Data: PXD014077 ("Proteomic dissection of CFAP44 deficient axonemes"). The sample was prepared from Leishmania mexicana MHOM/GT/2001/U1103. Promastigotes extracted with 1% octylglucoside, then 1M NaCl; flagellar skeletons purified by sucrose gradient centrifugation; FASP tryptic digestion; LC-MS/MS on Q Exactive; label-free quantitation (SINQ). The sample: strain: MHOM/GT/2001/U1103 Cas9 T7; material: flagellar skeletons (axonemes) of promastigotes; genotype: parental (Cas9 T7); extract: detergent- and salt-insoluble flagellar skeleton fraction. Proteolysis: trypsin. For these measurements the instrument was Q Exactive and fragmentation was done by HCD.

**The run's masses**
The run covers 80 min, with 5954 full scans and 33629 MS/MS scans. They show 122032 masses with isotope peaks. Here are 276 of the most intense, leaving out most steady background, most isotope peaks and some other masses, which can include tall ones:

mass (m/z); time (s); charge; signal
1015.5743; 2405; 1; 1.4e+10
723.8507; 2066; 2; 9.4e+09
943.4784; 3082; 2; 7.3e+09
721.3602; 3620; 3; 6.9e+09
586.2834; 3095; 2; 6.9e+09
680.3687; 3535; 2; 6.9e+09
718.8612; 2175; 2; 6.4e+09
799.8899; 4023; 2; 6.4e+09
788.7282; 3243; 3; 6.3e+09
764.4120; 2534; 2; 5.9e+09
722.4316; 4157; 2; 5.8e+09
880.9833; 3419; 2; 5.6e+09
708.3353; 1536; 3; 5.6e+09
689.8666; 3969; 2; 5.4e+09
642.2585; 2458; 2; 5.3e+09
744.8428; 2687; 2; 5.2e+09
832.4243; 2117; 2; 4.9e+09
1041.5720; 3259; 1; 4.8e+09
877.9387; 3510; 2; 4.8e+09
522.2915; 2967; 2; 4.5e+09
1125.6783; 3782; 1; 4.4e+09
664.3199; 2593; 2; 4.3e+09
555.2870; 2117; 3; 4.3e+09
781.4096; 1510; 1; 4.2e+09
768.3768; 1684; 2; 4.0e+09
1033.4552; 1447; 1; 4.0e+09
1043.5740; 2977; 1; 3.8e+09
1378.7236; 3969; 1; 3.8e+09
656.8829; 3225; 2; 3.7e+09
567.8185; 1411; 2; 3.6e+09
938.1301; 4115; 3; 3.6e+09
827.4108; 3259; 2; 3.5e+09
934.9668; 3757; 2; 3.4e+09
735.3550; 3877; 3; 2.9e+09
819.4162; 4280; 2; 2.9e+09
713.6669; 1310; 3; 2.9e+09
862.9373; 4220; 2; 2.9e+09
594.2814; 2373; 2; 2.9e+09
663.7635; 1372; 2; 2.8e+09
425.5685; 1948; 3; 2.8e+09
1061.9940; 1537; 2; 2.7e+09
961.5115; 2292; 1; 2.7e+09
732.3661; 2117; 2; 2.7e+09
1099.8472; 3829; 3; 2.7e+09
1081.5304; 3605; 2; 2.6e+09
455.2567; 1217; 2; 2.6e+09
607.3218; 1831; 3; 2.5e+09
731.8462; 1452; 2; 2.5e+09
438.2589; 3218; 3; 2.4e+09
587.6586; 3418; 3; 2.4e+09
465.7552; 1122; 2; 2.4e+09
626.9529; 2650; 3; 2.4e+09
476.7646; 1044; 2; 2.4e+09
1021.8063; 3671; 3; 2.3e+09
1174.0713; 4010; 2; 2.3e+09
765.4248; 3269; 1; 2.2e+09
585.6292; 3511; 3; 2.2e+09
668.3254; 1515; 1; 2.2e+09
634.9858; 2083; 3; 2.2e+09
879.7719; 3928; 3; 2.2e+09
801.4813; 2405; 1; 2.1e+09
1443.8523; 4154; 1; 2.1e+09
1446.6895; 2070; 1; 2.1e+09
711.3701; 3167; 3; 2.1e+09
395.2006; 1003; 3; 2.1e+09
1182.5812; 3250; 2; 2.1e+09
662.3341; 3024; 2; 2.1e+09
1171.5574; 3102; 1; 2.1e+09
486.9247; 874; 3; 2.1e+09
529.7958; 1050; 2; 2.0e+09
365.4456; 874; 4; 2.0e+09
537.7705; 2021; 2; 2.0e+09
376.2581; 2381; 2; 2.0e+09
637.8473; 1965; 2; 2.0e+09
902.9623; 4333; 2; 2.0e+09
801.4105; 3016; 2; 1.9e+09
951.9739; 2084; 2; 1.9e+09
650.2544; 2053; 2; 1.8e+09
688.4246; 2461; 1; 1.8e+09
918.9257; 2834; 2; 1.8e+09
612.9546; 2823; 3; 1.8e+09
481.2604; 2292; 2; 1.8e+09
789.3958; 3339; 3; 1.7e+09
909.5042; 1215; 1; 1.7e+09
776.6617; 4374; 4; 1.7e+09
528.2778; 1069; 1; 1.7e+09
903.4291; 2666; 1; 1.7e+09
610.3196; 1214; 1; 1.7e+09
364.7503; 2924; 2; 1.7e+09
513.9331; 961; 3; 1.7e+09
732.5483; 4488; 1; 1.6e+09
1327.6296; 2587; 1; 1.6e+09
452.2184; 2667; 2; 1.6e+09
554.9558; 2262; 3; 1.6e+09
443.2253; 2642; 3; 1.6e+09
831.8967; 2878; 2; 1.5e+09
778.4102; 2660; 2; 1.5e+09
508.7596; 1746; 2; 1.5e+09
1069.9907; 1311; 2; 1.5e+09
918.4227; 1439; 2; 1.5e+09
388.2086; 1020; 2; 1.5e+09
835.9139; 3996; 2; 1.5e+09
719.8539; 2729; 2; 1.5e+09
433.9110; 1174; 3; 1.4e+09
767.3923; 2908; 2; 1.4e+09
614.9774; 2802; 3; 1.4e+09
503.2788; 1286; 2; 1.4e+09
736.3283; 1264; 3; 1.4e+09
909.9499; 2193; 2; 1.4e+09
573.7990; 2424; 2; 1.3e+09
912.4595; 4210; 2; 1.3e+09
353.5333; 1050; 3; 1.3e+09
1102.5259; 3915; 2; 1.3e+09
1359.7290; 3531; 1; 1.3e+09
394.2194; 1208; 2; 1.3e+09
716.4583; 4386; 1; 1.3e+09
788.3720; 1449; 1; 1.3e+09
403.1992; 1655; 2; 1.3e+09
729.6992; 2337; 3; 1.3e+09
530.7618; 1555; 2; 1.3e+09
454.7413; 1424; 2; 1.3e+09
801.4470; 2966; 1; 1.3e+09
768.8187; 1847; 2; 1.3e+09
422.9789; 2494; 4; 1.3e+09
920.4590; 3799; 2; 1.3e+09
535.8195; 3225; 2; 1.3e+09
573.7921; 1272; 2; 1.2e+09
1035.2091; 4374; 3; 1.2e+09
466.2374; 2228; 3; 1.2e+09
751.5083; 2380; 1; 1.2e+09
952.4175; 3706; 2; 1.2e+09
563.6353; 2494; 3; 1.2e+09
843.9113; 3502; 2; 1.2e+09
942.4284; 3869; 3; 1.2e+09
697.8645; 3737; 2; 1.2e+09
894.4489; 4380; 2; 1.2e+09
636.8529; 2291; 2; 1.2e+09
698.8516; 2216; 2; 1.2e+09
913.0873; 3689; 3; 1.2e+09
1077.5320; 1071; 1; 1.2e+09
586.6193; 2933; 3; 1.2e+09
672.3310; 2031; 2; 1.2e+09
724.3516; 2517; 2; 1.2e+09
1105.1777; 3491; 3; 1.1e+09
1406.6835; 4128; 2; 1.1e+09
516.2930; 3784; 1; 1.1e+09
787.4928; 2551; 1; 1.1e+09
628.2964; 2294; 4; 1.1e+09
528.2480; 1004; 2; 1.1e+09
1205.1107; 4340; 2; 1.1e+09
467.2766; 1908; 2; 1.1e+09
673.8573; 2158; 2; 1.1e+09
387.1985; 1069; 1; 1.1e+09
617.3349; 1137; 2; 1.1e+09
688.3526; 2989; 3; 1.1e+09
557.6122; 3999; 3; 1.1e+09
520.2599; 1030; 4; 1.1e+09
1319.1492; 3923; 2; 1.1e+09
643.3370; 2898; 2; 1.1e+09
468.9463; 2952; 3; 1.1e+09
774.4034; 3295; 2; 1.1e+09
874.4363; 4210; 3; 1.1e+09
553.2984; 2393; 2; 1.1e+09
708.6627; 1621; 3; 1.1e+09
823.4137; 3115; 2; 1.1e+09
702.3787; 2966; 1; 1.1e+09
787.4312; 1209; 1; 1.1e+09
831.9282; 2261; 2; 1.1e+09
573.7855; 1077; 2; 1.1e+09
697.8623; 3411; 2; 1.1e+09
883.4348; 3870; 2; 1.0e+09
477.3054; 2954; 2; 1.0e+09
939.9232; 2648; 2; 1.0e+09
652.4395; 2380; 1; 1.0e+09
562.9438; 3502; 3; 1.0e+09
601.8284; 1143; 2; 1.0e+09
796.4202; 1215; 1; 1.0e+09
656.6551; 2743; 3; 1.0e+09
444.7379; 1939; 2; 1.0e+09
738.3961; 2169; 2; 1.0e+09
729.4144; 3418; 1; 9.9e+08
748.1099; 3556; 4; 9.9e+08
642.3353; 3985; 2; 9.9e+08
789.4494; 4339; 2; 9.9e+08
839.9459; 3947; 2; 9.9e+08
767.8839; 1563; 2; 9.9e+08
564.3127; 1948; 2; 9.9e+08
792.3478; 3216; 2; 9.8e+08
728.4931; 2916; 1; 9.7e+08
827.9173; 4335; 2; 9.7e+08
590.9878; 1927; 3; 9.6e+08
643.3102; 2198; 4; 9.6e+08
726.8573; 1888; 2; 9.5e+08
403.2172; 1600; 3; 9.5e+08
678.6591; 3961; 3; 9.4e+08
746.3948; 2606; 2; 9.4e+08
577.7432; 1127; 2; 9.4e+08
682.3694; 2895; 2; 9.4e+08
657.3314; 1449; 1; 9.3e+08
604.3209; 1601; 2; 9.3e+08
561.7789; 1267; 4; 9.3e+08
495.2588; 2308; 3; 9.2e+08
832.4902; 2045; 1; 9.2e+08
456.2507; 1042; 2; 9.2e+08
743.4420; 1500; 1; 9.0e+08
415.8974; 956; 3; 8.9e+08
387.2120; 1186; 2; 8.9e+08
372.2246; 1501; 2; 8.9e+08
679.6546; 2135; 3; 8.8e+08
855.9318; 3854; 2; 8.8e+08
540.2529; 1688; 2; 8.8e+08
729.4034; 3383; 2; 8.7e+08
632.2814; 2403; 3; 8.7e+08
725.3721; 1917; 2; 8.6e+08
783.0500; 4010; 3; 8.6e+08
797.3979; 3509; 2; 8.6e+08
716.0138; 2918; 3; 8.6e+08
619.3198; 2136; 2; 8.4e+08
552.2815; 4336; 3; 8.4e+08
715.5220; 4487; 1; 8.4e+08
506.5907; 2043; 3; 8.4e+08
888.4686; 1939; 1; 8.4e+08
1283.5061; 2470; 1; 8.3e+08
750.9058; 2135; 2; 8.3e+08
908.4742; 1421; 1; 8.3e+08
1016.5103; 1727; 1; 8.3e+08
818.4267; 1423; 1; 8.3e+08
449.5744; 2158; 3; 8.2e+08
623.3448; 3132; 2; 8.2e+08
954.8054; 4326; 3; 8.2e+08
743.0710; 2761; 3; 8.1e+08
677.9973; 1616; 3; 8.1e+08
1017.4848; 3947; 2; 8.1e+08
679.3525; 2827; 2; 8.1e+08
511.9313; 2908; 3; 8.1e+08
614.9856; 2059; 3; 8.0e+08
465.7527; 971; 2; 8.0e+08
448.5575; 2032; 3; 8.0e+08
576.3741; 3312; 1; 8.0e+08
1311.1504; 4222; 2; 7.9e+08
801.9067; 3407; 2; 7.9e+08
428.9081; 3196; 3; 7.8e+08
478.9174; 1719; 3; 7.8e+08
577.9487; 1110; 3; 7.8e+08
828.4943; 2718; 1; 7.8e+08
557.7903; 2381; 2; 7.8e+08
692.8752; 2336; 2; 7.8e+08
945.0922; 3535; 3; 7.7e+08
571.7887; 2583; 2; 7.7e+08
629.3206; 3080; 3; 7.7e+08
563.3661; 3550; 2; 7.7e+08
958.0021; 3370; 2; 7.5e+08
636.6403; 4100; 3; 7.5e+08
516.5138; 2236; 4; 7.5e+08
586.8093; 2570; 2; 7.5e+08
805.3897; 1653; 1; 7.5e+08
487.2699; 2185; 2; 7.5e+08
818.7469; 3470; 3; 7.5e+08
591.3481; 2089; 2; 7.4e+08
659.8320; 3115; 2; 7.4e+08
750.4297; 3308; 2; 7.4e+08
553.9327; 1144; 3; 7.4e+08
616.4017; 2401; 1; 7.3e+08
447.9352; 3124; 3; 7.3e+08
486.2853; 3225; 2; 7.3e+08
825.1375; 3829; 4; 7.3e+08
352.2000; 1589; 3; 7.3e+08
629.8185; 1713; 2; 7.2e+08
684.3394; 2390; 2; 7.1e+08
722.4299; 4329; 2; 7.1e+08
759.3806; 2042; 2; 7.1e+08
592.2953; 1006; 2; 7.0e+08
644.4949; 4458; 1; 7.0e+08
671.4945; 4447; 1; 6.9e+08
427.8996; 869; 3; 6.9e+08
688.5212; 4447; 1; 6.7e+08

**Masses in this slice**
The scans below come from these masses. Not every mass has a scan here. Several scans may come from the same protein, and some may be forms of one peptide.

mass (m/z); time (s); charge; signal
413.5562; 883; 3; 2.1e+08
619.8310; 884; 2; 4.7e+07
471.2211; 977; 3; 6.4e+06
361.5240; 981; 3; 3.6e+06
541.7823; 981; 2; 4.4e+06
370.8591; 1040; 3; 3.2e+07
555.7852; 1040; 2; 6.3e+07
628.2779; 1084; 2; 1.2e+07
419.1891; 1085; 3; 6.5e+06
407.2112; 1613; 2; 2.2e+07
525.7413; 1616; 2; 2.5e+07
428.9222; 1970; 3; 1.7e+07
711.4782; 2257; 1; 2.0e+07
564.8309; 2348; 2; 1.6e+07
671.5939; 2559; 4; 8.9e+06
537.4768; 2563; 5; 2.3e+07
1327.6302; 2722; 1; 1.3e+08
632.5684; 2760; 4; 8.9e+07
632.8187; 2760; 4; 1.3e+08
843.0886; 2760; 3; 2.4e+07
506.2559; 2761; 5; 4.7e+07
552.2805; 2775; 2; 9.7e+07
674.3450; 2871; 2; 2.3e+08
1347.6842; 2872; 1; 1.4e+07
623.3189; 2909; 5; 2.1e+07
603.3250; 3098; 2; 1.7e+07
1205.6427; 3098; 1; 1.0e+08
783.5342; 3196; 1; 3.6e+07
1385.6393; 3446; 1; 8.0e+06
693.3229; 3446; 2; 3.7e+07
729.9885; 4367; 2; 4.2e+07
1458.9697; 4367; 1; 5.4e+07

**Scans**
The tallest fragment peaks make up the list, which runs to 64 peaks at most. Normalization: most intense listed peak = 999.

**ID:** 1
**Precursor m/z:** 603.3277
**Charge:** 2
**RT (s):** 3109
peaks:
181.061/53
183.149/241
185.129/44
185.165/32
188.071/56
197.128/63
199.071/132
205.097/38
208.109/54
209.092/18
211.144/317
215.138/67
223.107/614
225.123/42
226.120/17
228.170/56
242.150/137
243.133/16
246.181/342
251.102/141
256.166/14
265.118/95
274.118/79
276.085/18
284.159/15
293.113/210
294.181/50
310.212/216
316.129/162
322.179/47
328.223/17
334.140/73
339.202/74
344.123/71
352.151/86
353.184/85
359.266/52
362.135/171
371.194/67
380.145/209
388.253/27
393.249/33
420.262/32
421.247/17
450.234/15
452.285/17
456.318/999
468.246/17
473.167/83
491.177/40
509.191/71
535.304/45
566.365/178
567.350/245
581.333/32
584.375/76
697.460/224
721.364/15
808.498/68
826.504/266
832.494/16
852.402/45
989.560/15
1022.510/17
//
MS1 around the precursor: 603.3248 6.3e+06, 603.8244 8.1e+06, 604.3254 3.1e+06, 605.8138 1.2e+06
Leading candidate: (+42.01)-SSYEIQPIVK [0.99]
Peaks accounted for: internal PI-28 (183.149), b2-18 (199.071), internal PI (211.144), internal EI-28 (215.138), internal SY-28 (223.107), internal EI-18 (225.123), internal QP (226.120), y2-18 (228.170), internal IQ (242.150), internal EI (243.133), y2 (246.181), internal SY (251.102), internal YE-28 (265.118), internal YE (293.113), internal PIV (310.212), internal IQP (339.202), a3 (352.151), internal EIQ-18 (353.184), y3 (359.266), b3-18 (362.135), internal EIQ (371.194), b3 (380.145), internal IQPI (452.285), y4 (456.318), internal EIQP (468.246), b4-18 (491.177), b4 (509.191), y5-17 (567.350), y5 (584.375), y6 (697.460), y7-18 (808.498), y7 (826.504), y8 (989.560)
Further peaks fit a co-eluting peptide: LAAVMADAAAFR/2 at m/z 603.82, with b2 (185.129), b3 (256.166), y7 (721.364), y8 (852.402), y10 (1022.510)

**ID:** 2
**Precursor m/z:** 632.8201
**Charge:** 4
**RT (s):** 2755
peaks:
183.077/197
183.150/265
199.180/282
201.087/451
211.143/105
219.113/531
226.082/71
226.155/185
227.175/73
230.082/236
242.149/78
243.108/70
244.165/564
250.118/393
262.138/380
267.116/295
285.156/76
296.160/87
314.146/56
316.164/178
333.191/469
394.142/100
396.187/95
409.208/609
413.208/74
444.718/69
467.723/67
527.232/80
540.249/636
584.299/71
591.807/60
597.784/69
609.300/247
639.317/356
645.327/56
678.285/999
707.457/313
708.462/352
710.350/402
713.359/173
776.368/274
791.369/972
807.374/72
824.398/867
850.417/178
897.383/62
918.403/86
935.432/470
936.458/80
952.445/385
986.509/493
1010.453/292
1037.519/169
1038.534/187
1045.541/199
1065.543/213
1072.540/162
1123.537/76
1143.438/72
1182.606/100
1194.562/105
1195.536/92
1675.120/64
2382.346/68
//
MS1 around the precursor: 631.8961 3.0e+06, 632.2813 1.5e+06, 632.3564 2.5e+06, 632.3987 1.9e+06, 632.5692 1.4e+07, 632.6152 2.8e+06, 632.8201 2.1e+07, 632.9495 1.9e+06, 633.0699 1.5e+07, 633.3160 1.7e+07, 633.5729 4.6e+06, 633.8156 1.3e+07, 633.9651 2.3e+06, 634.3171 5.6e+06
Leading candidate: AYDRGDLPIAIC(+57.02)HGSRPTVDWK at M+1 [0.90]
Peaks accounted for: y2-17 (316.164), y2 (333.191), b7(2+) (396.187), b8(2+) (444.718), y10(2+) (591.807), b6 (678.285), b7 (791.369), y9 (1045.541), b10 (1072.540), y10 (1182.606)

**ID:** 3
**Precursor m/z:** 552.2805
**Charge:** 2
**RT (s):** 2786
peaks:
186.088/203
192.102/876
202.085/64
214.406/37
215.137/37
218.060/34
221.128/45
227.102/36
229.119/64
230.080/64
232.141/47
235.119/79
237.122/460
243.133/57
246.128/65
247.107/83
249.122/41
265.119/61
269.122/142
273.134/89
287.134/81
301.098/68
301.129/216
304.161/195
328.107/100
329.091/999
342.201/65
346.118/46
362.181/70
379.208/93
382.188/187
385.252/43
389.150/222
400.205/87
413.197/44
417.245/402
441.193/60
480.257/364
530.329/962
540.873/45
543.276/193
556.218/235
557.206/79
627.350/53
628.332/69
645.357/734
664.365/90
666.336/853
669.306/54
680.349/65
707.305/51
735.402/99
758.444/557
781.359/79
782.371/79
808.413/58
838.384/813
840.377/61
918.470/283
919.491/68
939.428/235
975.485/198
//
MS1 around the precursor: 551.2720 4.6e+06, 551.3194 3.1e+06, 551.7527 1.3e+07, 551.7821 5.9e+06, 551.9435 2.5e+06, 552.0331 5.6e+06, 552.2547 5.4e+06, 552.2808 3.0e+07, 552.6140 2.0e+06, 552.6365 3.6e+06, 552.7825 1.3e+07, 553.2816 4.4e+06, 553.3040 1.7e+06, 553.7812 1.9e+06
Leading candidate: QGC(+57.02)LDLLER [0.99]
Peaks accounted for: b2 (186.088), internal LE-28 (215.137), internal GC(+57.02) (218.060), internal LD (229.119), internal LE (243.133), y2-17 (287.134), y2 (304.161), b3-18 (328.107), b3-17 (329.091), internal LDL (342.201), b3 (346.118), internal C(+57.02)LD (389.150), y3 (417.245), b4-18 (441.193), y4 (530.329), prec-18(2+) (543.276), b5-18 (556.218), b5-17 (557.206), y5-18 (627.350), y5-17 (628.332), y5 (645.357), b6-18 (669.306), y6 (758.444), y7 (918.470), y8 (975.485)
Further peaks fit a co-eluting peptide: YTGDWTFGR/2 at m/z 551.75, with y2 (232.141), b2 (265.119), y3 (379.208), y4 (480.257), y5 (666.336), y6 (781.359), y7 (838.384), y8 (939.428)

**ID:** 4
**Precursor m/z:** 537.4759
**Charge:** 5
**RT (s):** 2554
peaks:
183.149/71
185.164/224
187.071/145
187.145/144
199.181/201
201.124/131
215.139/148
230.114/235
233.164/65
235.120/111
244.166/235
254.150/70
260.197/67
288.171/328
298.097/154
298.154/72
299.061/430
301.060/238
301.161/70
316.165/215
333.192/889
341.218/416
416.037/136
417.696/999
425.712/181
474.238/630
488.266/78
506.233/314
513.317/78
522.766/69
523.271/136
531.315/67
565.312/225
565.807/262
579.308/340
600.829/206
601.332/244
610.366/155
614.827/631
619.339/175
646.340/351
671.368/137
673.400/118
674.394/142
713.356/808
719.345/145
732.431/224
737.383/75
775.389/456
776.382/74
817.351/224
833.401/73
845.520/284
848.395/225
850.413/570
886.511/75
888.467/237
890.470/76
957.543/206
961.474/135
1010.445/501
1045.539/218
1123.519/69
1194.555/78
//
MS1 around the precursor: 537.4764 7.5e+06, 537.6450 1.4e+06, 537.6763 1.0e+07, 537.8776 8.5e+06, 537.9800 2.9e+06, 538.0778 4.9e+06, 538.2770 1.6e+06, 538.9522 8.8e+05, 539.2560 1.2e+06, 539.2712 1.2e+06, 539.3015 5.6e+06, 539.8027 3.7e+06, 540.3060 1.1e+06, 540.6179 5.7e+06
Leading candidate: RAYDRGDLPIAIC(+57.02)HGSRPTVDWK [0.90]
Peaks accounted for: internal GSR (301.161), y2-17 (316.165), y2 (333.192), b7(2+) (417.696), b8(2+) (474.238), b4 (506.233), b9(2+) (522.766), y9(2+) (523.271), b10(2+) (579.308), b11(2+) (614.827), b12(2+) (671.368), b7-17 (817.351), b17-17(2+) (961.474), y9 (1045.539)

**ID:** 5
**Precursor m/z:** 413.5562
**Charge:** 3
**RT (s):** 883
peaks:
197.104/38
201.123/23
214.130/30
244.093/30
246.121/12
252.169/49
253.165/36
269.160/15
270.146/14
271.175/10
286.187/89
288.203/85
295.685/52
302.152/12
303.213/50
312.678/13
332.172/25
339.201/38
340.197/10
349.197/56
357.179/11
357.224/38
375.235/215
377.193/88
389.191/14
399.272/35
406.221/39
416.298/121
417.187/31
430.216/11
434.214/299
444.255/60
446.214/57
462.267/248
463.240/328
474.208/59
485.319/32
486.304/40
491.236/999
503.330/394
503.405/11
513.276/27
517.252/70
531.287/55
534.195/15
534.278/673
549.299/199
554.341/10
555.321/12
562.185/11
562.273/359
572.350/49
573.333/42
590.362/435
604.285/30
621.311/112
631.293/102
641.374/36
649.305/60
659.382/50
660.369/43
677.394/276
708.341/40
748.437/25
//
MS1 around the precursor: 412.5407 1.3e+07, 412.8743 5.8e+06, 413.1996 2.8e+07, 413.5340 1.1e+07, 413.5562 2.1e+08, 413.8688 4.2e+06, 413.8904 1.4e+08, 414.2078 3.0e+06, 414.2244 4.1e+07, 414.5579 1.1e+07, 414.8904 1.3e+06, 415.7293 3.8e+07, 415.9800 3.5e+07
Leading candidate: RGYGGASSSLRK [0.90]
Peaks accounted for: b2-17 (197.104), internal SL (201.123), b2 (214.130), b5(2+) (246.121), y4(2+) (252.169), y2-17 (286.187), y5(2+) (295.685), y2 (303.213), y6(2+) (339.201), a3 (349.197), internal SLR (357.224), b3 (377.193), y3-17 (399.272), a4 (406.221), y3 (416.298), b4-17 (417.187), b4 (434.214), internal SSLR (444.255), a5 (463.240), b5-17 (474.208), y4-18 (485.319), y4-17 (486.304), b5 (491.236), y4 (503.330), y10(2+) (513.276), a6 (534.278), b6 (562.273), y5-18 (572.350), y5-17 (573.333), y5 (590.362), a7 (621.311), b7-18 (631.293), b7 (649.305), y6-18 (659.382), y6-17 (660.369), y6 (677.394), y7 (748.437)

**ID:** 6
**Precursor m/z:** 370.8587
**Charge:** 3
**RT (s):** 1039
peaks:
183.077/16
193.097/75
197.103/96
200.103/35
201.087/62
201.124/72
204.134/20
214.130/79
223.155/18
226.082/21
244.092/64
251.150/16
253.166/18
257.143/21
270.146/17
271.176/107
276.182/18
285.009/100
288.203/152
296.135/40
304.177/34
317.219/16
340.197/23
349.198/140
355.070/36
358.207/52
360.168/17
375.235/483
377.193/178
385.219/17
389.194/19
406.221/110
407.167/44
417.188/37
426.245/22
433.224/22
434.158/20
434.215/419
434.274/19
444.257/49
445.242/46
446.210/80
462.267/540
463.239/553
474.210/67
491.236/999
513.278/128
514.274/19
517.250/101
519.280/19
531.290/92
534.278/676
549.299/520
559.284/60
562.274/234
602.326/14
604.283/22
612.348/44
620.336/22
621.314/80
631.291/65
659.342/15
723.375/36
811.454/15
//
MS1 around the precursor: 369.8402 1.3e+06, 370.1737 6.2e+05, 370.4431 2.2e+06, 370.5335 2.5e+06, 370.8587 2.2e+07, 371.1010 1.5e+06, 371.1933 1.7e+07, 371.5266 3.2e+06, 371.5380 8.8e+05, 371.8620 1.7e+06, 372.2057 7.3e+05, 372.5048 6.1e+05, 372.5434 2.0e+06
Compared with scan 5, the neutral mass is about 128.09 Da lighter. Recurring here: scan 5's b2, b3, b4, b5 and b6. Shifted by that mass: scan 5's y3 to 288.203 (y2 here), y4 to 375.235 (y3 here), y5 to 462.267 (y4 here), y6 to 549.299 (y5 here), y7 to 620.336 (y6 here).
Leading candidate: RGYGGASSSLR [0.99]
Peaks accounted for: b2-17 (197.103), internal SL (201.124), b2 (214.130), y2-17 (271.176), y2 (288.203), a3 (349.198), y3-17 (358.207), b3-17 (360.168), y3 (375.235), b3 (377.193), a4 (406.221), b4-17 (417.188), b4 (434.215), y4-18 (444.257), y4-17 (445.242), y4 (462.267), a5 (463.239), b5-17 (474.210), b5 (491.236), y5-18 (531.290), a6 (534.278), y5 (549.299), b6 (562.274), y6-18 (602.326), y6 (620.336), b7-18 (631.291), y7-18 (659.342)

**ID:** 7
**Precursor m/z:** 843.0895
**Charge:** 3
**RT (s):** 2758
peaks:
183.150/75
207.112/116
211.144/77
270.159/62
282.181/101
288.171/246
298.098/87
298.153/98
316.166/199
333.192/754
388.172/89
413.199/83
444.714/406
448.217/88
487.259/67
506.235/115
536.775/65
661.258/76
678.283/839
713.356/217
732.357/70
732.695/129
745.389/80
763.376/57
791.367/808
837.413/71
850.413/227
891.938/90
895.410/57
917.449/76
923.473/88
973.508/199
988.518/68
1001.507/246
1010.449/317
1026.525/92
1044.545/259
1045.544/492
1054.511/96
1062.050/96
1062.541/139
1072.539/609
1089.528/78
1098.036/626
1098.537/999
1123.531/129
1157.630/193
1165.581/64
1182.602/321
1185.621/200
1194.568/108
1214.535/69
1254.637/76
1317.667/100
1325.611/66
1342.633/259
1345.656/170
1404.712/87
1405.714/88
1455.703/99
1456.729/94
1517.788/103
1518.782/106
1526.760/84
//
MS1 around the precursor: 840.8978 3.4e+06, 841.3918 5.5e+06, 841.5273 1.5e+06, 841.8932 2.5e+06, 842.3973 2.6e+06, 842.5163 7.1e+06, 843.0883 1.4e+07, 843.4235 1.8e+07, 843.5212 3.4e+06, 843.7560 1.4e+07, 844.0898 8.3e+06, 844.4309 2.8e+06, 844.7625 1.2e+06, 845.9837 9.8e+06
Compared with scan 4, the neutral mass is about 156.10 Da lighter. The peaks in common include that scan's y2 and y9. Moved by the same mass, divided by the ion's charge: scan 4's b9(2+) to 444.714 (b8(2+) here), b11(2+) to 536.775 (b10(2+) here).
Leading candidate: AYDRGDLPIAIC(+57.02)HGSRPTVDWK [0.99]
Peaks accounted for: internal LP-28 (183.150), a2 (207.112), internal LP (211.144), internal PIA (282.181), internal C(+57.02)H (298.098), y2-17 (316.166), y2 (333.192), internal PTVD (413.199), b8(2+) (444.714), y3 (448.217), b4 (506.235), b10(2+) (536.775), b6-17 (661.258), b6 (678.283), y6 (745.389), a7 (763.376), b7 (791.367), prec-17(3+) (837.413), b16(2+) (891.938), a9 (973.508), y8 (988.518), b9 (1001.507), a10 (1044.545), y9 (1045.544), b10 (1072.539), b20-17(2+) (1089.528), b20(2+) (1098.036), b20(2+) iso1 (1098.537), a11 (1157.630), y10-17 (1165.581), y10 (1182.602), b11 (1185.621), a12 (1317.667), y11-17 (1325.611), y11 (1342.633), b12 (1345.656), y12 (1455.703), y13 (1526.760)

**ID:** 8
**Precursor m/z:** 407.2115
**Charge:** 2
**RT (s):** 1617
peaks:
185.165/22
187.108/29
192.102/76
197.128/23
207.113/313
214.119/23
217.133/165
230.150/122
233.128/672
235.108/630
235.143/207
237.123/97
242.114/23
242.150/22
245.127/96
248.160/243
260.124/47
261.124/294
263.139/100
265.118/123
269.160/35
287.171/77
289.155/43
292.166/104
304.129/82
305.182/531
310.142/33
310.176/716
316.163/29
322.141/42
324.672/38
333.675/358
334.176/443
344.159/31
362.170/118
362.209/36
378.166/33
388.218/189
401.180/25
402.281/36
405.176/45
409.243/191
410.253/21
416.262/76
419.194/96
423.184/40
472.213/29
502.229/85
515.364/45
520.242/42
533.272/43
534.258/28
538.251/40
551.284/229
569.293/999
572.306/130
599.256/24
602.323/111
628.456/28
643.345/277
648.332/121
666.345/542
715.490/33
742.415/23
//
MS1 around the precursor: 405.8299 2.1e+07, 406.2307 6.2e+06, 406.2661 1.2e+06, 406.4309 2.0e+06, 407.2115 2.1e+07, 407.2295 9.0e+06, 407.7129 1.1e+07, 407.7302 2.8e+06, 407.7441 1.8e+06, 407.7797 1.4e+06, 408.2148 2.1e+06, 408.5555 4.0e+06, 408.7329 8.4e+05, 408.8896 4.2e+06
Leading candidate: FPYTGTK [0.95]
Peaks accounted for: a2 (217.133), y2-18 (230.150), internal TGT-18 (242.114), b2 (245.127), y2 (248.160), internal TGT (260.124), y3-18 (287.171), internal YTG-18 (304.129), y3 (305.182), internal YTG (322.141), y6-18(2+) (324.672), y6(2+) (333.675), internal PYT-18 (344.159), internal PYT (362.170), y4-18 (388.218), internal PYTG (419.194), internal YTGT (423.184), internal PYTGT (520.242), y5-18 (551.284), y5 (569.293), y6-18 (648.332), y6 (666.345)
Further peaks fit a co-eluting peptide: AVAYVYK/2 at m/z 407.23, with b3 (242.150), y2 (310.176), y3 (409.243), y4 (572.306), y5 (643.345), y6 (742.415)

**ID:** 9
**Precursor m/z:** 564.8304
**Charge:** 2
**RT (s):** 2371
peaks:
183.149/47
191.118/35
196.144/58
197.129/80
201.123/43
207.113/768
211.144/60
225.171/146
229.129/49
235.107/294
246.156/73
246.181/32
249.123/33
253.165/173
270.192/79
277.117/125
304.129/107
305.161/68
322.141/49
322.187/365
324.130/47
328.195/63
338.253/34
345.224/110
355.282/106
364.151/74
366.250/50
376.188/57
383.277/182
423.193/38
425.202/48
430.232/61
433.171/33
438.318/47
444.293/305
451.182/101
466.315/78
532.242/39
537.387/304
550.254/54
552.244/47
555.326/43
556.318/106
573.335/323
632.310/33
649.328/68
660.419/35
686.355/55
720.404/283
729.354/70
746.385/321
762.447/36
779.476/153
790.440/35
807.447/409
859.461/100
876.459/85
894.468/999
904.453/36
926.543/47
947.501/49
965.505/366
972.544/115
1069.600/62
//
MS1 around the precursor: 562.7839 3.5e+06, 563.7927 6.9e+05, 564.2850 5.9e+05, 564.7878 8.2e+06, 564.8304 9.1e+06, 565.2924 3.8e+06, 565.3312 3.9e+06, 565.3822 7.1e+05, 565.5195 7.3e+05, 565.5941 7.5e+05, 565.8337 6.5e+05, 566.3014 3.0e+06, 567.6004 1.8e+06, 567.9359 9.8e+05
Leading candidate: RLIPPTEFR [0.99]
Peaks accounted for: b2-17 (253.165), b2 (270.192), y2-17 (305.161), y2 (322.187), a3 (355.282), b3-17 (366.250), b3 (383.277), internal PPTE (425.202), y7(2+) (430.232), prec-17(2+) (556.318), y5-17 (632.310), y5 (649.328), b6-18 (660.419), y6-17 (729.354), y6 (746.385), b7-17 (790.440), y7 (859.461), y8 (972.544)
Further peaks fit a co-eluting peptide: YASSFEVVAR/2 at m/z 564.79, with b2 (235.107), y2 (246.156), b3 (322.141), y3 (345.224), y4 (444.293), y5 (573.335), y6 (720.404), y8 (894.468), y9 (965.505)

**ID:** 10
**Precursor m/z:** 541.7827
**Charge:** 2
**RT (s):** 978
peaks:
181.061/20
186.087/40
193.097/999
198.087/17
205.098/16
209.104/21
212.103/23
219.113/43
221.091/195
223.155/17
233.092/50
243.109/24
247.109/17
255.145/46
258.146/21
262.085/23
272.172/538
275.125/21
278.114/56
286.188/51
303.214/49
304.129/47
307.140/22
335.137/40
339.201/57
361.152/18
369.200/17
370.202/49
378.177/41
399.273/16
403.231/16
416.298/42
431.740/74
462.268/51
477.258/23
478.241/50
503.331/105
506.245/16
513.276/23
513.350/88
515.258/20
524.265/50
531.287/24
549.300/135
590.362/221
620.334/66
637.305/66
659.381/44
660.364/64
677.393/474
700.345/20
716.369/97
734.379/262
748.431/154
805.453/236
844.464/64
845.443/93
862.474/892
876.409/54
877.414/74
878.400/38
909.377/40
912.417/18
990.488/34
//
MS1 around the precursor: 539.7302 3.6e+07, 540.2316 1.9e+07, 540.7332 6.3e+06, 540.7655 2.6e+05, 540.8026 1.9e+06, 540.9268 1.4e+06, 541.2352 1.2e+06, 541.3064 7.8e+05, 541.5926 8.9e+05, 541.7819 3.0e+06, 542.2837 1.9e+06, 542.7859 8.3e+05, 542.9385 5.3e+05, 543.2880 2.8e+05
Relative to scan 5, this peptide measures about 156.10 Da lighter. Shared peaks include scan 5's y2, y3, y4, y5, y6, y6(2+), y7 and y10(2+). Shifted by that mass: that scan's b3 to 221.091 (b2 here), b4 to 278.114 (b3 here), b5 to 335.137 (b4 here).
Leading candidate: GYGGASSSLRK [0.99]
Peaks accounted for: internal GGA (186.087), a2 (193.097), b2 (221.091), b3 (278.114), y2-17 (286.188), y2 (303.214), a4 (307.140), b4 (335.137), y6(2+) (339.201), y3-17 (399.273), y8(2+) (403.231), y3 (416.298), y9(2+) (431.740), y4 (503.331), y10(2+) (513.276), y5 (590.362), y6-18 (659.381), y6-17 (660.364), y6 (677.393), y7 (748.431), y8 (805.453), y9-18 (844.464), y9-17 (845.443), y9 (862.474)

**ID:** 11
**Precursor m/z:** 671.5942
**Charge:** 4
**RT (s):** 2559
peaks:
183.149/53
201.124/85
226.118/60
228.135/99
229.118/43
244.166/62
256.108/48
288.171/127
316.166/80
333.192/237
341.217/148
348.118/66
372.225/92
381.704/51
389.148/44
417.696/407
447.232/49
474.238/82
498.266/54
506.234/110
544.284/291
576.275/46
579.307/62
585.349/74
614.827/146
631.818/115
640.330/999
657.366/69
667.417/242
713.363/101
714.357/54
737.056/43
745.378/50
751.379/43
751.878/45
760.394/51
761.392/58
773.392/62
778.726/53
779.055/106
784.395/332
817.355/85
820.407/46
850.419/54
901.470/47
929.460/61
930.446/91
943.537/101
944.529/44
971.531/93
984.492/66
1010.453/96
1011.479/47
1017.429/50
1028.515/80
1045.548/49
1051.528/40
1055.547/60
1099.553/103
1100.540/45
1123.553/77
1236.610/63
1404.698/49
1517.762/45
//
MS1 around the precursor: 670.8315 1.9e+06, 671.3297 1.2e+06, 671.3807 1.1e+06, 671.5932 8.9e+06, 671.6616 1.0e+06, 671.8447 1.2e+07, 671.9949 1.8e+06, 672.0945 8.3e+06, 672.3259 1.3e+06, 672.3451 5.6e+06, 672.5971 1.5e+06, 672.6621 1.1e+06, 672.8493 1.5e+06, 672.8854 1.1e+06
The same neutral mass as scan 4, in a different charge state and at about the same time. The peaks in common include that scan's b4, b7(2+), b8(2+), b10(2+), b11(2+), y2 and y9.
Leading candidate: RAYDRGDLPIAIC(+57.02)HGSRPTVDWK [0.90]
Peaks accounted for: y2-17 (316.166), y2 (333.192), b7(2+) (417.696), b8(2+) (474.238), b4 (506.234), b10(2+) (579.307), b11(2+) (614.827), y6 (745.378), b13(2+) (751.379), b13(2+) iso1 (751.878), b21(3+) (784.395), b7-17 (817.355), b8-18 (929.460), b8-17 (930.446), y9-17 (1028.515), y9 (1045.548)

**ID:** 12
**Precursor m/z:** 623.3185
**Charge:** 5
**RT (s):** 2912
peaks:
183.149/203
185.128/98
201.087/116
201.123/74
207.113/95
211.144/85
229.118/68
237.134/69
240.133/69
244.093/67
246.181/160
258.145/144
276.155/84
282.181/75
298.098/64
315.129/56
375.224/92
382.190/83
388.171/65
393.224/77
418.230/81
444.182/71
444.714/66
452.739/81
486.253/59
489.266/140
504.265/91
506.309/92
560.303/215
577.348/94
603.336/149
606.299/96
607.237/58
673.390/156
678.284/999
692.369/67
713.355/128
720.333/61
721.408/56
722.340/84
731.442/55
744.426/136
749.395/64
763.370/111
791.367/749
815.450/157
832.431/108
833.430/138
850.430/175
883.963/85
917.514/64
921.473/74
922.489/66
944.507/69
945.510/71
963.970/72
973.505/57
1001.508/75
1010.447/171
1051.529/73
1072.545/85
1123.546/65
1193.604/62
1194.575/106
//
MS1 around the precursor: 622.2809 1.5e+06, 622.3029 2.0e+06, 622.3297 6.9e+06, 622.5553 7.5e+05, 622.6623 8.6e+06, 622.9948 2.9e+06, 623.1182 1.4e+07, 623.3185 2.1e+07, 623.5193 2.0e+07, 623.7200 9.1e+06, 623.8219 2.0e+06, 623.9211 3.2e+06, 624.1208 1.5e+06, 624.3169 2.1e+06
Leading candidate: AYDRGDLPIAIC(+57.02)HGSRPTVDWKVEVEK at M+1 [0.99]
Peaks accounted for: internal LP-28 (183.149), internal IA (185.128), internal TV (201.123), a2 (207.113), internal LP (211.144), internal DL (229.118), y2-18 (258.145), y2 (276.155), internal PIA (282.181), internal C(+57.02)H (298.098), y3 (375.224), internal DRGD (444.182), b8(2+) (444.714), y4-18 (486.253), y4 (504.265), y5 (603.336), b6 (678.284), y6 (731.442), a7 (763.370), b7 (791.367), y22(3+) (850.430), y15(2+) (883.963), y7 (917.514), y24(3+) (921.473), y16(2+) (963.970), a9 (973.505), b9 (1001.508), b10 (1072.545)

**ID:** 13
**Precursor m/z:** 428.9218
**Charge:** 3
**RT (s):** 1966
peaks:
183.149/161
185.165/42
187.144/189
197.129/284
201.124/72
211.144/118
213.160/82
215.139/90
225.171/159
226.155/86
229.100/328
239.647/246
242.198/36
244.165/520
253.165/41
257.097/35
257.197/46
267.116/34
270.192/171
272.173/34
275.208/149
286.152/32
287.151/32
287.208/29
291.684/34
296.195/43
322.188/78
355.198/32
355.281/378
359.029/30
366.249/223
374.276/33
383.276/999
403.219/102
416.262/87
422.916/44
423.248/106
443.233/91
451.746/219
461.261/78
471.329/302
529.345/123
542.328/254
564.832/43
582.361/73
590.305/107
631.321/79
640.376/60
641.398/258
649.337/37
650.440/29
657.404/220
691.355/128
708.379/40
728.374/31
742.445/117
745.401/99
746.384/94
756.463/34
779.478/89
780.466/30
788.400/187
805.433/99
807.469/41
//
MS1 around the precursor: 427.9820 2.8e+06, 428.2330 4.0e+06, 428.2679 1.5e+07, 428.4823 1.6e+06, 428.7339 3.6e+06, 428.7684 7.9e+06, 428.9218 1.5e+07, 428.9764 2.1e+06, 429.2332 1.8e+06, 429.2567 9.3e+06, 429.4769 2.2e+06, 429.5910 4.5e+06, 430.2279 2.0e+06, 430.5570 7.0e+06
Compared with scan 9, this peptide measures about 156.10 Da heavier. The peaks in common include scan 9's b2 and b3. Shifted by that mass: scan 9's y5 to 805.433 (y6 here).
Leading candidate: RLIPPTEFRR [0.99]
Peaks accounted for: internal IP-28 (183.149), internal IP (211.144), y3(2+) (239.647), a2 (242.198), b2-17 (253.165), b2 (270.192), a3 (355.281), b3-17 (366.249), b3 (383.276), y6(2+) (403.219), prec-18(3+) (422.916), prec-17(3+) (423.248), y7-17(2+) (443.233), y7(2+) (451.746), y3-17 (461.261), y9(2+) (564.832), y4-17 (590.305), internal PTEFR (631.321), y5-17 (691.355), y5 (708.379), internal PPTEFR (728.374), a7 (779.478), y6-17 (788.400), y6 (805.433), b7 (807.469)

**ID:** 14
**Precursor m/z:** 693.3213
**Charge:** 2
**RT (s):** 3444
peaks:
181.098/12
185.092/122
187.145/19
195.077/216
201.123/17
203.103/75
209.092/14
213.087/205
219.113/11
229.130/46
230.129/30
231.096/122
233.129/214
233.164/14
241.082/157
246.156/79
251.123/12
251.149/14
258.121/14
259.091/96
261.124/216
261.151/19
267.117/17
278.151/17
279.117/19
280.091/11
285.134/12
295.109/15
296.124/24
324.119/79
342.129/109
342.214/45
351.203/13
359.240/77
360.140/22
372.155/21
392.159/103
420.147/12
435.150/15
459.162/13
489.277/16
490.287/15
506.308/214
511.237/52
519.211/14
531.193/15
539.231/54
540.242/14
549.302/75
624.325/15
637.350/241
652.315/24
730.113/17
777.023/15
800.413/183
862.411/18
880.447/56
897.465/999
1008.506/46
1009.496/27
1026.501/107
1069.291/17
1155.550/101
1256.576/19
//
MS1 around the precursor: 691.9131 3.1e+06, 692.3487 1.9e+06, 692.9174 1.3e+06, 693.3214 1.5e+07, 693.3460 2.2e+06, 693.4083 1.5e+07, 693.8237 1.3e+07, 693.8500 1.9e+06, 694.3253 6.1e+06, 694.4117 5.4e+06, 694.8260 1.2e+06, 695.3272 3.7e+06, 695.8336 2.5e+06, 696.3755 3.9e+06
Leading candidate: ETEEPYMFLAR [0.99]
Peaks accounted for: a2 (203.103), b2-18 (213.087), y2-17 (229.130), b2 (231.096), internal PY-28 (233.129), internal EE-18 (241.082), y2 (246.156), internal MF-28 (251.123), internal EE (259.091), internal PY (261.124), internal YM-28 (267.117), internal MF (279.117), internal YM (295.109), b3-18 (342.129), y3-17 (342.214), y3 (359.240), b3 (360.140), y4-17 (489.277), y4 (506.308), internal EEPY (519.211), internal PYMF (539.231), y5 (637.350), internal PYMFL (652.315), y6 (800.413), y7-17 (880.447), y7 (897.465), y8-18 (1008.506), y8 (1026.501), y9 (1155.550)

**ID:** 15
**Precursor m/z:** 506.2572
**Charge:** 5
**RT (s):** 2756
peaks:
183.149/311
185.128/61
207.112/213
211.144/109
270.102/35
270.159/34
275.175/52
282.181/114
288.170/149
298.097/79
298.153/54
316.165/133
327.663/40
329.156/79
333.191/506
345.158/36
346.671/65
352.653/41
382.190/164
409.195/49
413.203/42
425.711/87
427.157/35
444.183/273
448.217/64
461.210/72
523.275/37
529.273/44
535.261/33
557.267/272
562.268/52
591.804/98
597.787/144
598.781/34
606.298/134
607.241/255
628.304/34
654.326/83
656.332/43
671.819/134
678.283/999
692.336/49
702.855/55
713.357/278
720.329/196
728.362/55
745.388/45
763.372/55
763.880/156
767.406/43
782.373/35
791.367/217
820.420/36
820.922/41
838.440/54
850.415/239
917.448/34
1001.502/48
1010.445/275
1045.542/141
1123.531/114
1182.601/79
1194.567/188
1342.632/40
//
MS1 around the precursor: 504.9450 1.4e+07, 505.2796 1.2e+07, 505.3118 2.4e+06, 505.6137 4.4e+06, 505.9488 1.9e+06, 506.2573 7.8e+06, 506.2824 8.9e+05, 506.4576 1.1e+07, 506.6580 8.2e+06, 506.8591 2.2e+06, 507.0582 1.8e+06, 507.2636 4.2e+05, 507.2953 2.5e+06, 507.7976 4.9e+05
The same neutral mass as scan 7, at another charge and at about the same time. Recurring here: scan 7's b7, b9, y2, y3, y6, y9, y10 and y11.
Leading candidate: AYDRGDLPIAIC(+57.02)HGSRPTVDWK [0.99]
Peaks accounted for: a2 (207.112), internal PIA (282.181), y2-17 (316.165), internal DRG (329.156), y2 (333.191), internal AIC(+57.02) (345.158), internal PTVD (413.203), internal DRGD (444.183), y3 (448.217), y9(2+) (523.275), y4-18 (529.273), y10(2+) (591.804), y11(2+) (671.819), b6 (678.283), y12(2+) (728.362), y6 (745.388), a7 (763.372), y13(2+) (763.880), b7 (791.367), y14(2+) (820.420), y14(2+) iso1 (820.922), b9 (1001.502), y9 (1045.542), y10 (1182.601), y11 (1342.632)

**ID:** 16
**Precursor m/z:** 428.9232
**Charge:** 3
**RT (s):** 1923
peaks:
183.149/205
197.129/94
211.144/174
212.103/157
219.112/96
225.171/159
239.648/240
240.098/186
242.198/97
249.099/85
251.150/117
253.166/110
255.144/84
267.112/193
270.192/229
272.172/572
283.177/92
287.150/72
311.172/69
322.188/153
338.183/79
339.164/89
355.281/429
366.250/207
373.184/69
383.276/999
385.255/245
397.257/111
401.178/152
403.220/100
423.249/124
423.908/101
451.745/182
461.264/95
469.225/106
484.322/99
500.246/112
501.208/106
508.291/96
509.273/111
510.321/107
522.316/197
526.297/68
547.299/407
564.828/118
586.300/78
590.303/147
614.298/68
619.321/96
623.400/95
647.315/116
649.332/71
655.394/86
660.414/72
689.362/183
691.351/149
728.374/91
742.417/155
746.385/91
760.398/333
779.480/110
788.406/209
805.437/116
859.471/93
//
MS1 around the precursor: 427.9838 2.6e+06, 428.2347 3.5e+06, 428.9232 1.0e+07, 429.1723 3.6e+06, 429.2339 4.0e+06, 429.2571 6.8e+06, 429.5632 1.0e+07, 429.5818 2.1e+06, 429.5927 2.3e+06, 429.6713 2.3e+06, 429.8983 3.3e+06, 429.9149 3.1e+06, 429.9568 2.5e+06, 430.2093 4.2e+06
The same precursor as scan 13. Recurring here: that scan's b2, b3, y3(2+), y6, y6(2+), y7(2+) and y9(2+).
Leading candidate: RLIPPTEFRR [0.99]
Peaks accounted for: y3(2+) (239.648), a2 (242.198), b2-17 (253.166), b2 (270.192), a3 (355.281), b3-17 (366.250), b3 (383.276), y6(2+) (403.220), prec-17(3+) (423.249), y7(2+) (451.745), y3-17 (461.264), y8(2+) (508.291), y9(2+) (564.828), y4-17 (590.303), b6-18 (660.414), y5-17 (691.351), internal PPTEFR (728.374), y6-17 (788.406), y6 (805.437)
Further peaks fit a co-eluting peptide: EQVAVAYEHLK/3 at m/z 429.56, with y3 (397.257), y4 (526.297), y5 (689.362), y6 (760.398), y7 (859.471)

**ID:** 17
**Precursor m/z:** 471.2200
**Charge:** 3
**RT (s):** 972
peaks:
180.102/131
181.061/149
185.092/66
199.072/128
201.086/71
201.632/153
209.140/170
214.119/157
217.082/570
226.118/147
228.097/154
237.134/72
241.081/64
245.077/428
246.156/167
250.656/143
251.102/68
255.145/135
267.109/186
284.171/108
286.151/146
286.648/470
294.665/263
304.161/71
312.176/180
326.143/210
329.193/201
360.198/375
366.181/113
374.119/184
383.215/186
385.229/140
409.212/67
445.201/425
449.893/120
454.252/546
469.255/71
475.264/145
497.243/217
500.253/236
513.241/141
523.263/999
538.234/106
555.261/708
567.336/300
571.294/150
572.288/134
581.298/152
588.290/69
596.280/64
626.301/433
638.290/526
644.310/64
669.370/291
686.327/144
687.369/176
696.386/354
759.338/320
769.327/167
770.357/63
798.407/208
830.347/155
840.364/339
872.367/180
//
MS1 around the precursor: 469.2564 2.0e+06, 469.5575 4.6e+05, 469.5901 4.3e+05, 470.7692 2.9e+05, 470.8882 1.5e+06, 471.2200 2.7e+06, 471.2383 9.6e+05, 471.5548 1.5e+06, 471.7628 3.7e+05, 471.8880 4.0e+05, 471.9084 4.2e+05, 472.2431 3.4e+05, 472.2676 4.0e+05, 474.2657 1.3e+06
Leading candidate: RGRSDAMDYGQR [0.90]
Peaks accounted for: y2-17 (286.151), b5(2+) (286.648), y3 (360.198), b8(2+) (445.201), y4 (523.263), b5-17 (555.261), b5 (572.288), b6-17 (626.301), y5 (638.290), y6 (769.327), y7 (840.364), b8-17 (872.367)

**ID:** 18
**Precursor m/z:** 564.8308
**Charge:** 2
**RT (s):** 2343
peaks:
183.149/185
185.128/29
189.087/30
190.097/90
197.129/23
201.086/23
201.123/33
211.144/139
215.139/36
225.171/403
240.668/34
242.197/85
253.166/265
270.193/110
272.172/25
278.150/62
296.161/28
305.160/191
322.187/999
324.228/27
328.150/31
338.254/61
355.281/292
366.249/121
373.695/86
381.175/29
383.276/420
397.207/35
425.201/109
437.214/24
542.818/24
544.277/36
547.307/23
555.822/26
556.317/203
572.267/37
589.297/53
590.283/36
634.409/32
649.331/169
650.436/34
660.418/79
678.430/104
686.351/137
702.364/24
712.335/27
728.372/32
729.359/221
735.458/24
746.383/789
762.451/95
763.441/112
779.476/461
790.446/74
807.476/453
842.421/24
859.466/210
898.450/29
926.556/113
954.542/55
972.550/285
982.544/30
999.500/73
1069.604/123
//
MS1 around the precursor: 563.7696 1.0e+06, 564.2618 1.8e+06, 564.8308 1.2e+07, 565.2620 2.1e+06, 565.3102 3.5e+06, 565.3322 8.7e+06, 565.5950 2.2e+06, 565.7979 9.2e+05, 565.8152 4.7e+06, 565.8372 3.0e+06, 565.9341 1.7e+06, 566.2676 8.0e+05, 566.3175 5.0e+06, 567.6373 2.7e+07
The same precursor as scan 9 and at about the same time. Recurring here: scan 9's b2, b3, y2, y5, y6, y7 and y8.
Leading candidate: RLIPPTEFR [0.99]
Peaks accounted for: internal IP-28 (183.149), internal IP (211.144), b4(2+) (240.668), a2 (242.197), b2-17 (253.166), b2 (270.193), internal PPT-18 (278.150), internal PPT (296.161), y2-17 (305.160), y2 (322.187), internal LIP (324.228), internal PTE (328.150), a3 (355.281), b3-17 (366.249), y6(2+) (373.695), b3 (383.276), internal PPTE (425.201), prec-18(2+) (555.822), prec-17(2+) (556.317), internal PPTEF (572.267), y5 (649.331), a6 (650.436), b6-18 (660.418), b6 (678.430), y6-18 (728.372), y6-17 (729.359), y6 (746.383), a7 (779.476), b7-17 (790.446), b7 (807.476), y7 (859.466), b8 (954.542), y8 (972.550)

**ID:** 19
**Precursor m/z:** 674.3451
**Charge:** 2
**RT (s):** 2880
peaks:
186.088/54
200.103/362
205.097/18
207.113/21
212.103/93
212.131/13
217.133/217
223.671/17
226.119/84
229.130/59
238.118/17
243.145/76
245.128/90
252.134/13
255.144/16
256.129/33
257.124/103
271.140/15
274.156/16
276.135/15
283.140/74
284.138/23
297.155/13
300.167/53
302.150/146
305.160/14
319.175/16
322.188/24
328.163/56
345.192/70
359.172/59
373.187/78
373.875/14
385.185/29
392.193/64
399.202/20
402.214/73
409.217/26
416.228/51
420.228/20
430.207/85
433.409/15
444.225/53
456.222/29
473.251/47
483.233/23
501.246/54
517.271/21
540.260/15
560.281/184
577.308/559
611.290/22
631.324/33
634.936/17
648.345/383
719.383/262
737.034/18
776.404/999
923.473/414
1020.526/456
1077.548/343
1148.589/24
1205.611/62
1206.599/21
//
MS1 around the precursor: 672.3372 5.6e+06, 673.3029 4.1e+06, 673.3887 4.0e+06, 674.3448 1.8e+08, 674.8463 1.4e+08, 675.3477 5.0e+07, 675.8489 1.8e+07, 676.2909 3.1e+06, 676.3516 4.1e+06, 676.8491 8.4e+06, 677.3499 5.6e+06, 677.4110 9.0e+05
Leading candidate: AAGAGPFGAAPASFR [0.99]
Peaks accounted for: internal GAG (186.088), b3 (200.103), internal FG (205.097), internal PF-28 (217.133), internal AGP (226.119), internal PAS-18 (238.118), a4 (243.145), internal PF (245.128), internal PAS (256.129), internal AGAG (257.124), b4 (271.140), internal FGA (276.135), internal GAGP (283.140), internal GAAP (297.155), a5 (300.167), internal GPF (302.150), y2-17 (305.160), y2 (322.188), b5 (328.163), internal GPFG (359.172), internal AGPF (373.187), y3-17 (392.193), y3 (409.217), internal PFGAA (444.225), y5-17 (560.281), y5 (577.308), b8-18 (611.290), y6-17 (631.324), y6 (648.345), y7 (719.383), y8 (776.404), y9 (923.473), y10 (1020.526), y11 (1077.548), y12 (1148.589), y13 (1205.611)

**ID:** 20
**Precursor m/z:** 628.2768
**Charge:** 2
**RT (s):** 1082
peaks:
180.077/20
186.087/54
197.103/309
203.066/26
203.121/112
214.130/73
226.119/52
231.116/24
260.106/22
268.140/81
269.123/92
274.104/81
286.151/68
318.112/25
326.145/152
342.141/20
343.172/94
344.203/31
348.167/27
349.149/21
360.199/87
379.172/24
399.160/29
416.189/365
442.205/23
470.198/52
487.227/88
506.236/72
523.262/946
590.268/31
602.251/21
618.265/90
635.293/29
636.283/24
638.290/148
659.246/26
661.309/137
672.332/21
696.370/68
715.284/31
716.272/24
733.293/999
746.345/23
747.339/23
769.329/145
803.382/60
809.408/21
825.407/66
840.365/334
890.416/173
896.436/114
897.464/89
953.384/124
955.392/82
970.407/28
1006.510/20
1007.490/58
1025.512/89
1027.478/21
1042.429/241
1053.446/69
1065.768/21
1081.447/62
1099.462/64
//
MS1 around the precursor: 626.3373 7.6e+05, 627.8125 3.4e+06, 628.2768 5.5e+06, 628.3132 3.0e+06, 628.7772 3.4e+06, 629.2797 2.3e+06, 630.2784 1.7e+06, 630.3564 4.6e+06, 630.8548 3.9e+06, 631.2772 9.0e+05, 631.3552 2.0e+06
Relative to scan 17, this peptide measures about 156.10 Da lighter. Shared peaks include that scan's y3, y4, y5, y6 and y7. Moved by the same mass: scan 17's b5 to 416.189 (b4 here).
Leading candidate: GRSDAMDYGQR [0.99]
Peaks accounted for: internal GQ (186.087), b2-17 (197.103), internal SD (203.066), b2 (214.130), internal SDA (274.104), y2-17 (286.151), internal DAM (318.112), y3-17 (343.172), internal YGQ (349.149), y3 (360.199), b4-17 (399.160), b4 (416.189), b5-17 (470.198), b5 (487.227), y4-17 (506.236), y4 (523.262), a6 (590.268), b6 (618.265), y5 (638.290), b7-18 (715.284), b7-17 (716.272), b7 (733.293), y6 (769.329), y7 (840.365), b9 (953.384), y8 (955.392), y9 (1042.429), a10 (1053.446), b10 (1081.447)

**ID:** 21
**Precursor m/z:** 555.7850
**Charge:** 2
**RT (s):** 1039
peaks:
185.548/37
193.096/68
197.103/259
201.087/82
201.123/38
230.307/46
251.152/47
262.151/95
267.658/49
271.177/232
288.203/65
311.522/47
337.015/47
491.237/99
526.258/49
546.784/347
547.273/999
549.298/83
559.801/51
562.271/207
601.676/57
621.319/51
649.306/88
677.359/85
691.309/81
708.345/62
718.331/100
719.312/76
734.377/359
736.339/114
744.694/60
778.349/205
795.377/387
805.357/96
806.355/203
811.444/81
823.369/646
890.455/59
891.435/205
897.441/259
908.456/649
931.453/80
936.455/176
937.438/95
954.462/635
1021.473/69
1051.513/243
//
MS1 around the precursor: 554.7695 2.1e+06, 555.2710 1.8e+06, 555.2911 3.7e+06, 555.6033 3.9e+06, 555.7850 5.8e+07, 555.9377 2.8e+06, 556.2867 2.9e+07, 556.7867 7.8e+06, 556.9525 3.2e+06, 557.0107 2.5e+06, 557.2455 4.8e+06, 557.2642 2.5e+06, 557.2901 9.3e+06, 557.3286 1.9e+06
Same neutral mass as scan 6, in a different charge state and at about the same time. Recurring here: scan 6's b5, b6, y2 and y5.
Leading candidate: RGYGGASSSLR [0.99]
Peaks accounted for: b2-17 (197.103), internal SL (201.123), y2-17 (271.177), y2 (288.203), b5 (491.237), prec-18(2+) (546.784), prec-17(2+) (547.273), y5 (549.298), b6 (562.271), b7 (649.306), y7 (677.359), a8 (708.345), b8-18 (718.331), b8-17 (719.312), y8 (734.377), b8 (736.339), a9 (795.377), b9-18 (805.357), b9-17 (806.355), b9 (823.369), y9 (897.441), a10 (908.456), b10 (936.455), y10-17 (937.438), y10 (954.462)

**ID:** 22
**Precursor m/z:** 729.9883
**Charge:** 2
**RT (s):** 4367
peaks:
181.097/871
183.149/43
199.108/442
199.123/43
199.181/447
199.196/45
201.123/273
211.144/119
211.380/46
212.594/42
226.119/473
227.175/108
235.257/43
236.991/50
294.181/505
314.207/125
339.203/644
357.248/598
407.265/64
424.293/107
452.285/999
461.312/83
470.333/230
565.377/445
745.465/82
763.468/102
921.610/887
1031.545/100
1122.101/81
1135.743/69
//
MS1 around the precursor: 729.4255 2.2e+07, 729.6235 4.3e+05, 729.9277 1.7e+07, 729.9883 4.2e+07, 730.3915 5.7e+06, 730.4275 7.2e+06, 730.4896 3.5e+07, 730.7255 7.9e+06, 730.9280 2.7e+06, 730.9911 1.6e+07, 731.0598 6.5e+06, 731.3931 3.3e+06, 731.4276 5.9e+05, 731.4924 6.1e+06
Leading candidate: ILPTIPQLIIPIK [0.90]
Peaks accounted for: a2 (199.181), b2 (227.175), internal IPQ (339.203), y3 (357.248), b4-18 (407.265), internal IPQL (452.285), y8(2+) (461.312), y4 (470.333), b7-18 (745.465), b7 (763.468), y8 (921.610), y10 (1135.743)

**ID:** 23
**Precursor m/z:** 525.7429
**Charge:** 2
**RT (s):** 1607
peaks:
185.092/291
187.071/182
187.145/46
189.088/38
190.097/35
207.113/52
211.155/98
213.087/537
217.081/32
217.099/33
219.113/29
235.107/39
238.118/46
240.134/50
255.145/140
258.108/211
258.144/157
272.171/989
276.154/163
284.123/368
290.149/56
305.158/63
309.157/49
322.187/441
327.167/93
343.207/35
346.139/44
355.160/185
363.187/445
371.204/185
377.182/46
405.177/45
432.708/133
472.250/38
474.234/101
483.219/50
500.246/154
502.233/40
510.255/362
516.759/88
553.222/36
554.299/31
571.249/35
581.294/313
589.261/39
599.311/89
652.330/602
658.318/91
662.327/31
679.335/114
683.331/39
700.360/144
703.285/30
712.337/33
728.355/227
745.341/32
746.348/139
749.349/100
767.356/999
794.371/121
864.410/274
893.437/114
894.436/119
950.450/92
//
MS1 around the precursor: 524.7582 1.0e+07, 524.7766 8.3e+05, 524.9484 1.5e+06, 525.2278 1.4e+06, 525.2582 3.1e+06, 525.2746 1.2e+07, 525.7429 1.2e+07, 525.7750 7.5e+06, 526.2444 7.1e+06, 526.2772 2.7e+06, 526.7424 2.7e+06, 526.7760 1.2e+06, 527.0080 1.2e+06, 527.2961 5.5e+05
Leading candidate: DAPDAAFSEK [0.99]
Peaks accounted for: internal PD-28 (185.092), b2 (187.071), internal SE-28 (189.088), internal FS-28 (207.113), internal PD (213.087), internal SE (217.081), internal AF (219.113), internal FS (235.107), internal DAA (258.108), y2-18 (258.144), y2 (276.154), b3 (284.123), internal AAF (290.149), internal APDA (355.160), y3 (363.187), internal AAFS (377.182), internal DAAF (405.177), y8(2+) (432.708), y4 (510.255), y5 (581.294), internal PDAAFS (589.261), y6 (652.330), y7-18 (749.349), y7 (767.356), y8 (864.410)
Further peaks fit a co-eluting peptide: RVDEVEFR/2 at m/z 525.27, with y2 (322.187), b3 (371.204), b4 (500.246), b5 (599.311), y5 (679.335), b6 (728.355), y6 (794.371), y7 (893.437)

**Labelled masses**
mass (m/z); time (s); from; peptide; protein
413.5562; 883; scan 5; RGYGGASSSLRK; Uncharacterized protein (E9AXV4)
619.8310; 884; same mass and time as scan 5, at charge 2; RGYGGASSSLRK; Uncharacterized protein (E9AXV4)
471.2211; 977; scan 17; RGRSDAMDYGQR; Uncharacterized protein (E9AXV4)
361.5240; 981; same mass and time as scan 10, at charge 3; GYGGASSSLRK; Uncharacterized protein (E9AXV4)
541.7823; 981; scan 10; GYGGASSSLRK; Uncharacterized protein (E9AXV4)
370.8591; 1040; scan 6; RGYGGASSSLR; Uncharacterized protein (E9AXV4)
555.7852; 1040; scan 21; RGYGGASSSLR; Uncharacterized protein (E9AXV4)
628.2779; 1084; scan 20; GRSDAMDYGQR; Uncharacterized protein (E9AXV4)
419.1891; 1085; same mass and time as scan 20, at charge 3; GRSDAMDYGQR; Uncharacterized protein (E9AXV4)
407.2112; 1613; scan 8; FPYTGTK; Uncharacterized protein (E9AXV4)
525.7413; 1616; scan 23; DAPDAAFSEK; Uncharacterized protein (E9AXV4)
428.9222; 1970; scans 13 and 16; RLIPPTEFRR; Uncharacterized protein (E9AXV4)
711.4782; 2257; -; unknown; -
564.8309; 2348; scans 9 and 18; RLIPPTEFR; Uncharacterized protein (E9AXV4)
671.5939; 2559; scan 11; RAYDRGDLPIAIC(+57.02)HGSRPTVDWK; Uncharacterized protein (E9AXV4)
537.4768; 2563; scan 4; RAYDRGDLPIAIC(+57.02)HGSRPTVDWK; Uncharacterized protein (E9AXV4)
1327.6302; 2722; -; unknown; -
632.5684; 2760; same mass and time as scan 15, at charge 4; AYDRGDLPIAIC(+57.02)HGSRPTVDWK; Uncharacterized protein (E9AXV4)
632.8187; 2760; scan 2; AYDRGDLPIAIC(+57.02)HGSRPTVDWK at M+1; Uncharacterized protein (E9AXV4)
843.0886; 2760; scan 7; AYDRGDLPIAIC(+57.02)HGSRPTVDWK; Uncharacterized protein (E9AXV4)
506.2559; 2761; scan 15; AYDRGDLPIAIC(+57.02)HGSRPTVDWK; Uncharacterized protein (E9AXV4)
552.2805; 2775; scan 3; QGC(+57.02)LDLLER; Uncharacterized protein (E9AXV4)
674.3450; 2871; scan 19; AAGAGPFGAAPASFR; Uncharacterized protein (E9AXV4)
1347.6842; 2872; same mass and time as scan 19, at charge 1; AAGAGPFGAAPASFR; Uncharacterized protein (E9AXV4)
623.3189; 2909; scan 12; AYDRGDLPIAIC(+57.02)HGSRPTVDWKVEVEK at M+1; Uncharacterized protein (E9AXV4)
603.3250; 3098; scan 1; (+42.01)-SSYEIQPIVK; Uncharacterized protein (E9AXV4)
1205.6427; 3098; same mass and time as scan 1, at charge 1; (+42.01)-SSYEIQPIVK; Uncharacterized protein (E9AXV4)
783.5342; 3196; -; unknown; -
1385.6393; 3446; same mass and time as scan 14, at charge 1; ETEEPYMFLAR; Uncharacterized protein (E9AXV4)
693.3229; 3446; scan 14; ETEEPYMFLAR; Uncharacterized protein (E9AXV4)
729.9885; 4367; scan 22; ILPTIPQLIIPIK; Uncharacterized protein (E9AXV4)
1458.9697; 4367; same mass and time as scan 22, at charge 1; ILPTIPQLIIPIK; Uncharacterized protein (E9AXV4)

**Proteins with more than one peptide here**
- Scans 1, 2, 3, 4, 5, 6, 7, 8, 9, 10, 11, 12, 13, 14, 15, 16, 17, 18, 19, 20, 21, 22 and 23: 17 peptides of Uncharacterized protein (LMXM_25_2200, E9AXV4). These scans cover residues 2-11, 25-39, 68-86, 91-100, 116-152, 168-187, 192-204 and 257-268 of its 310 residues.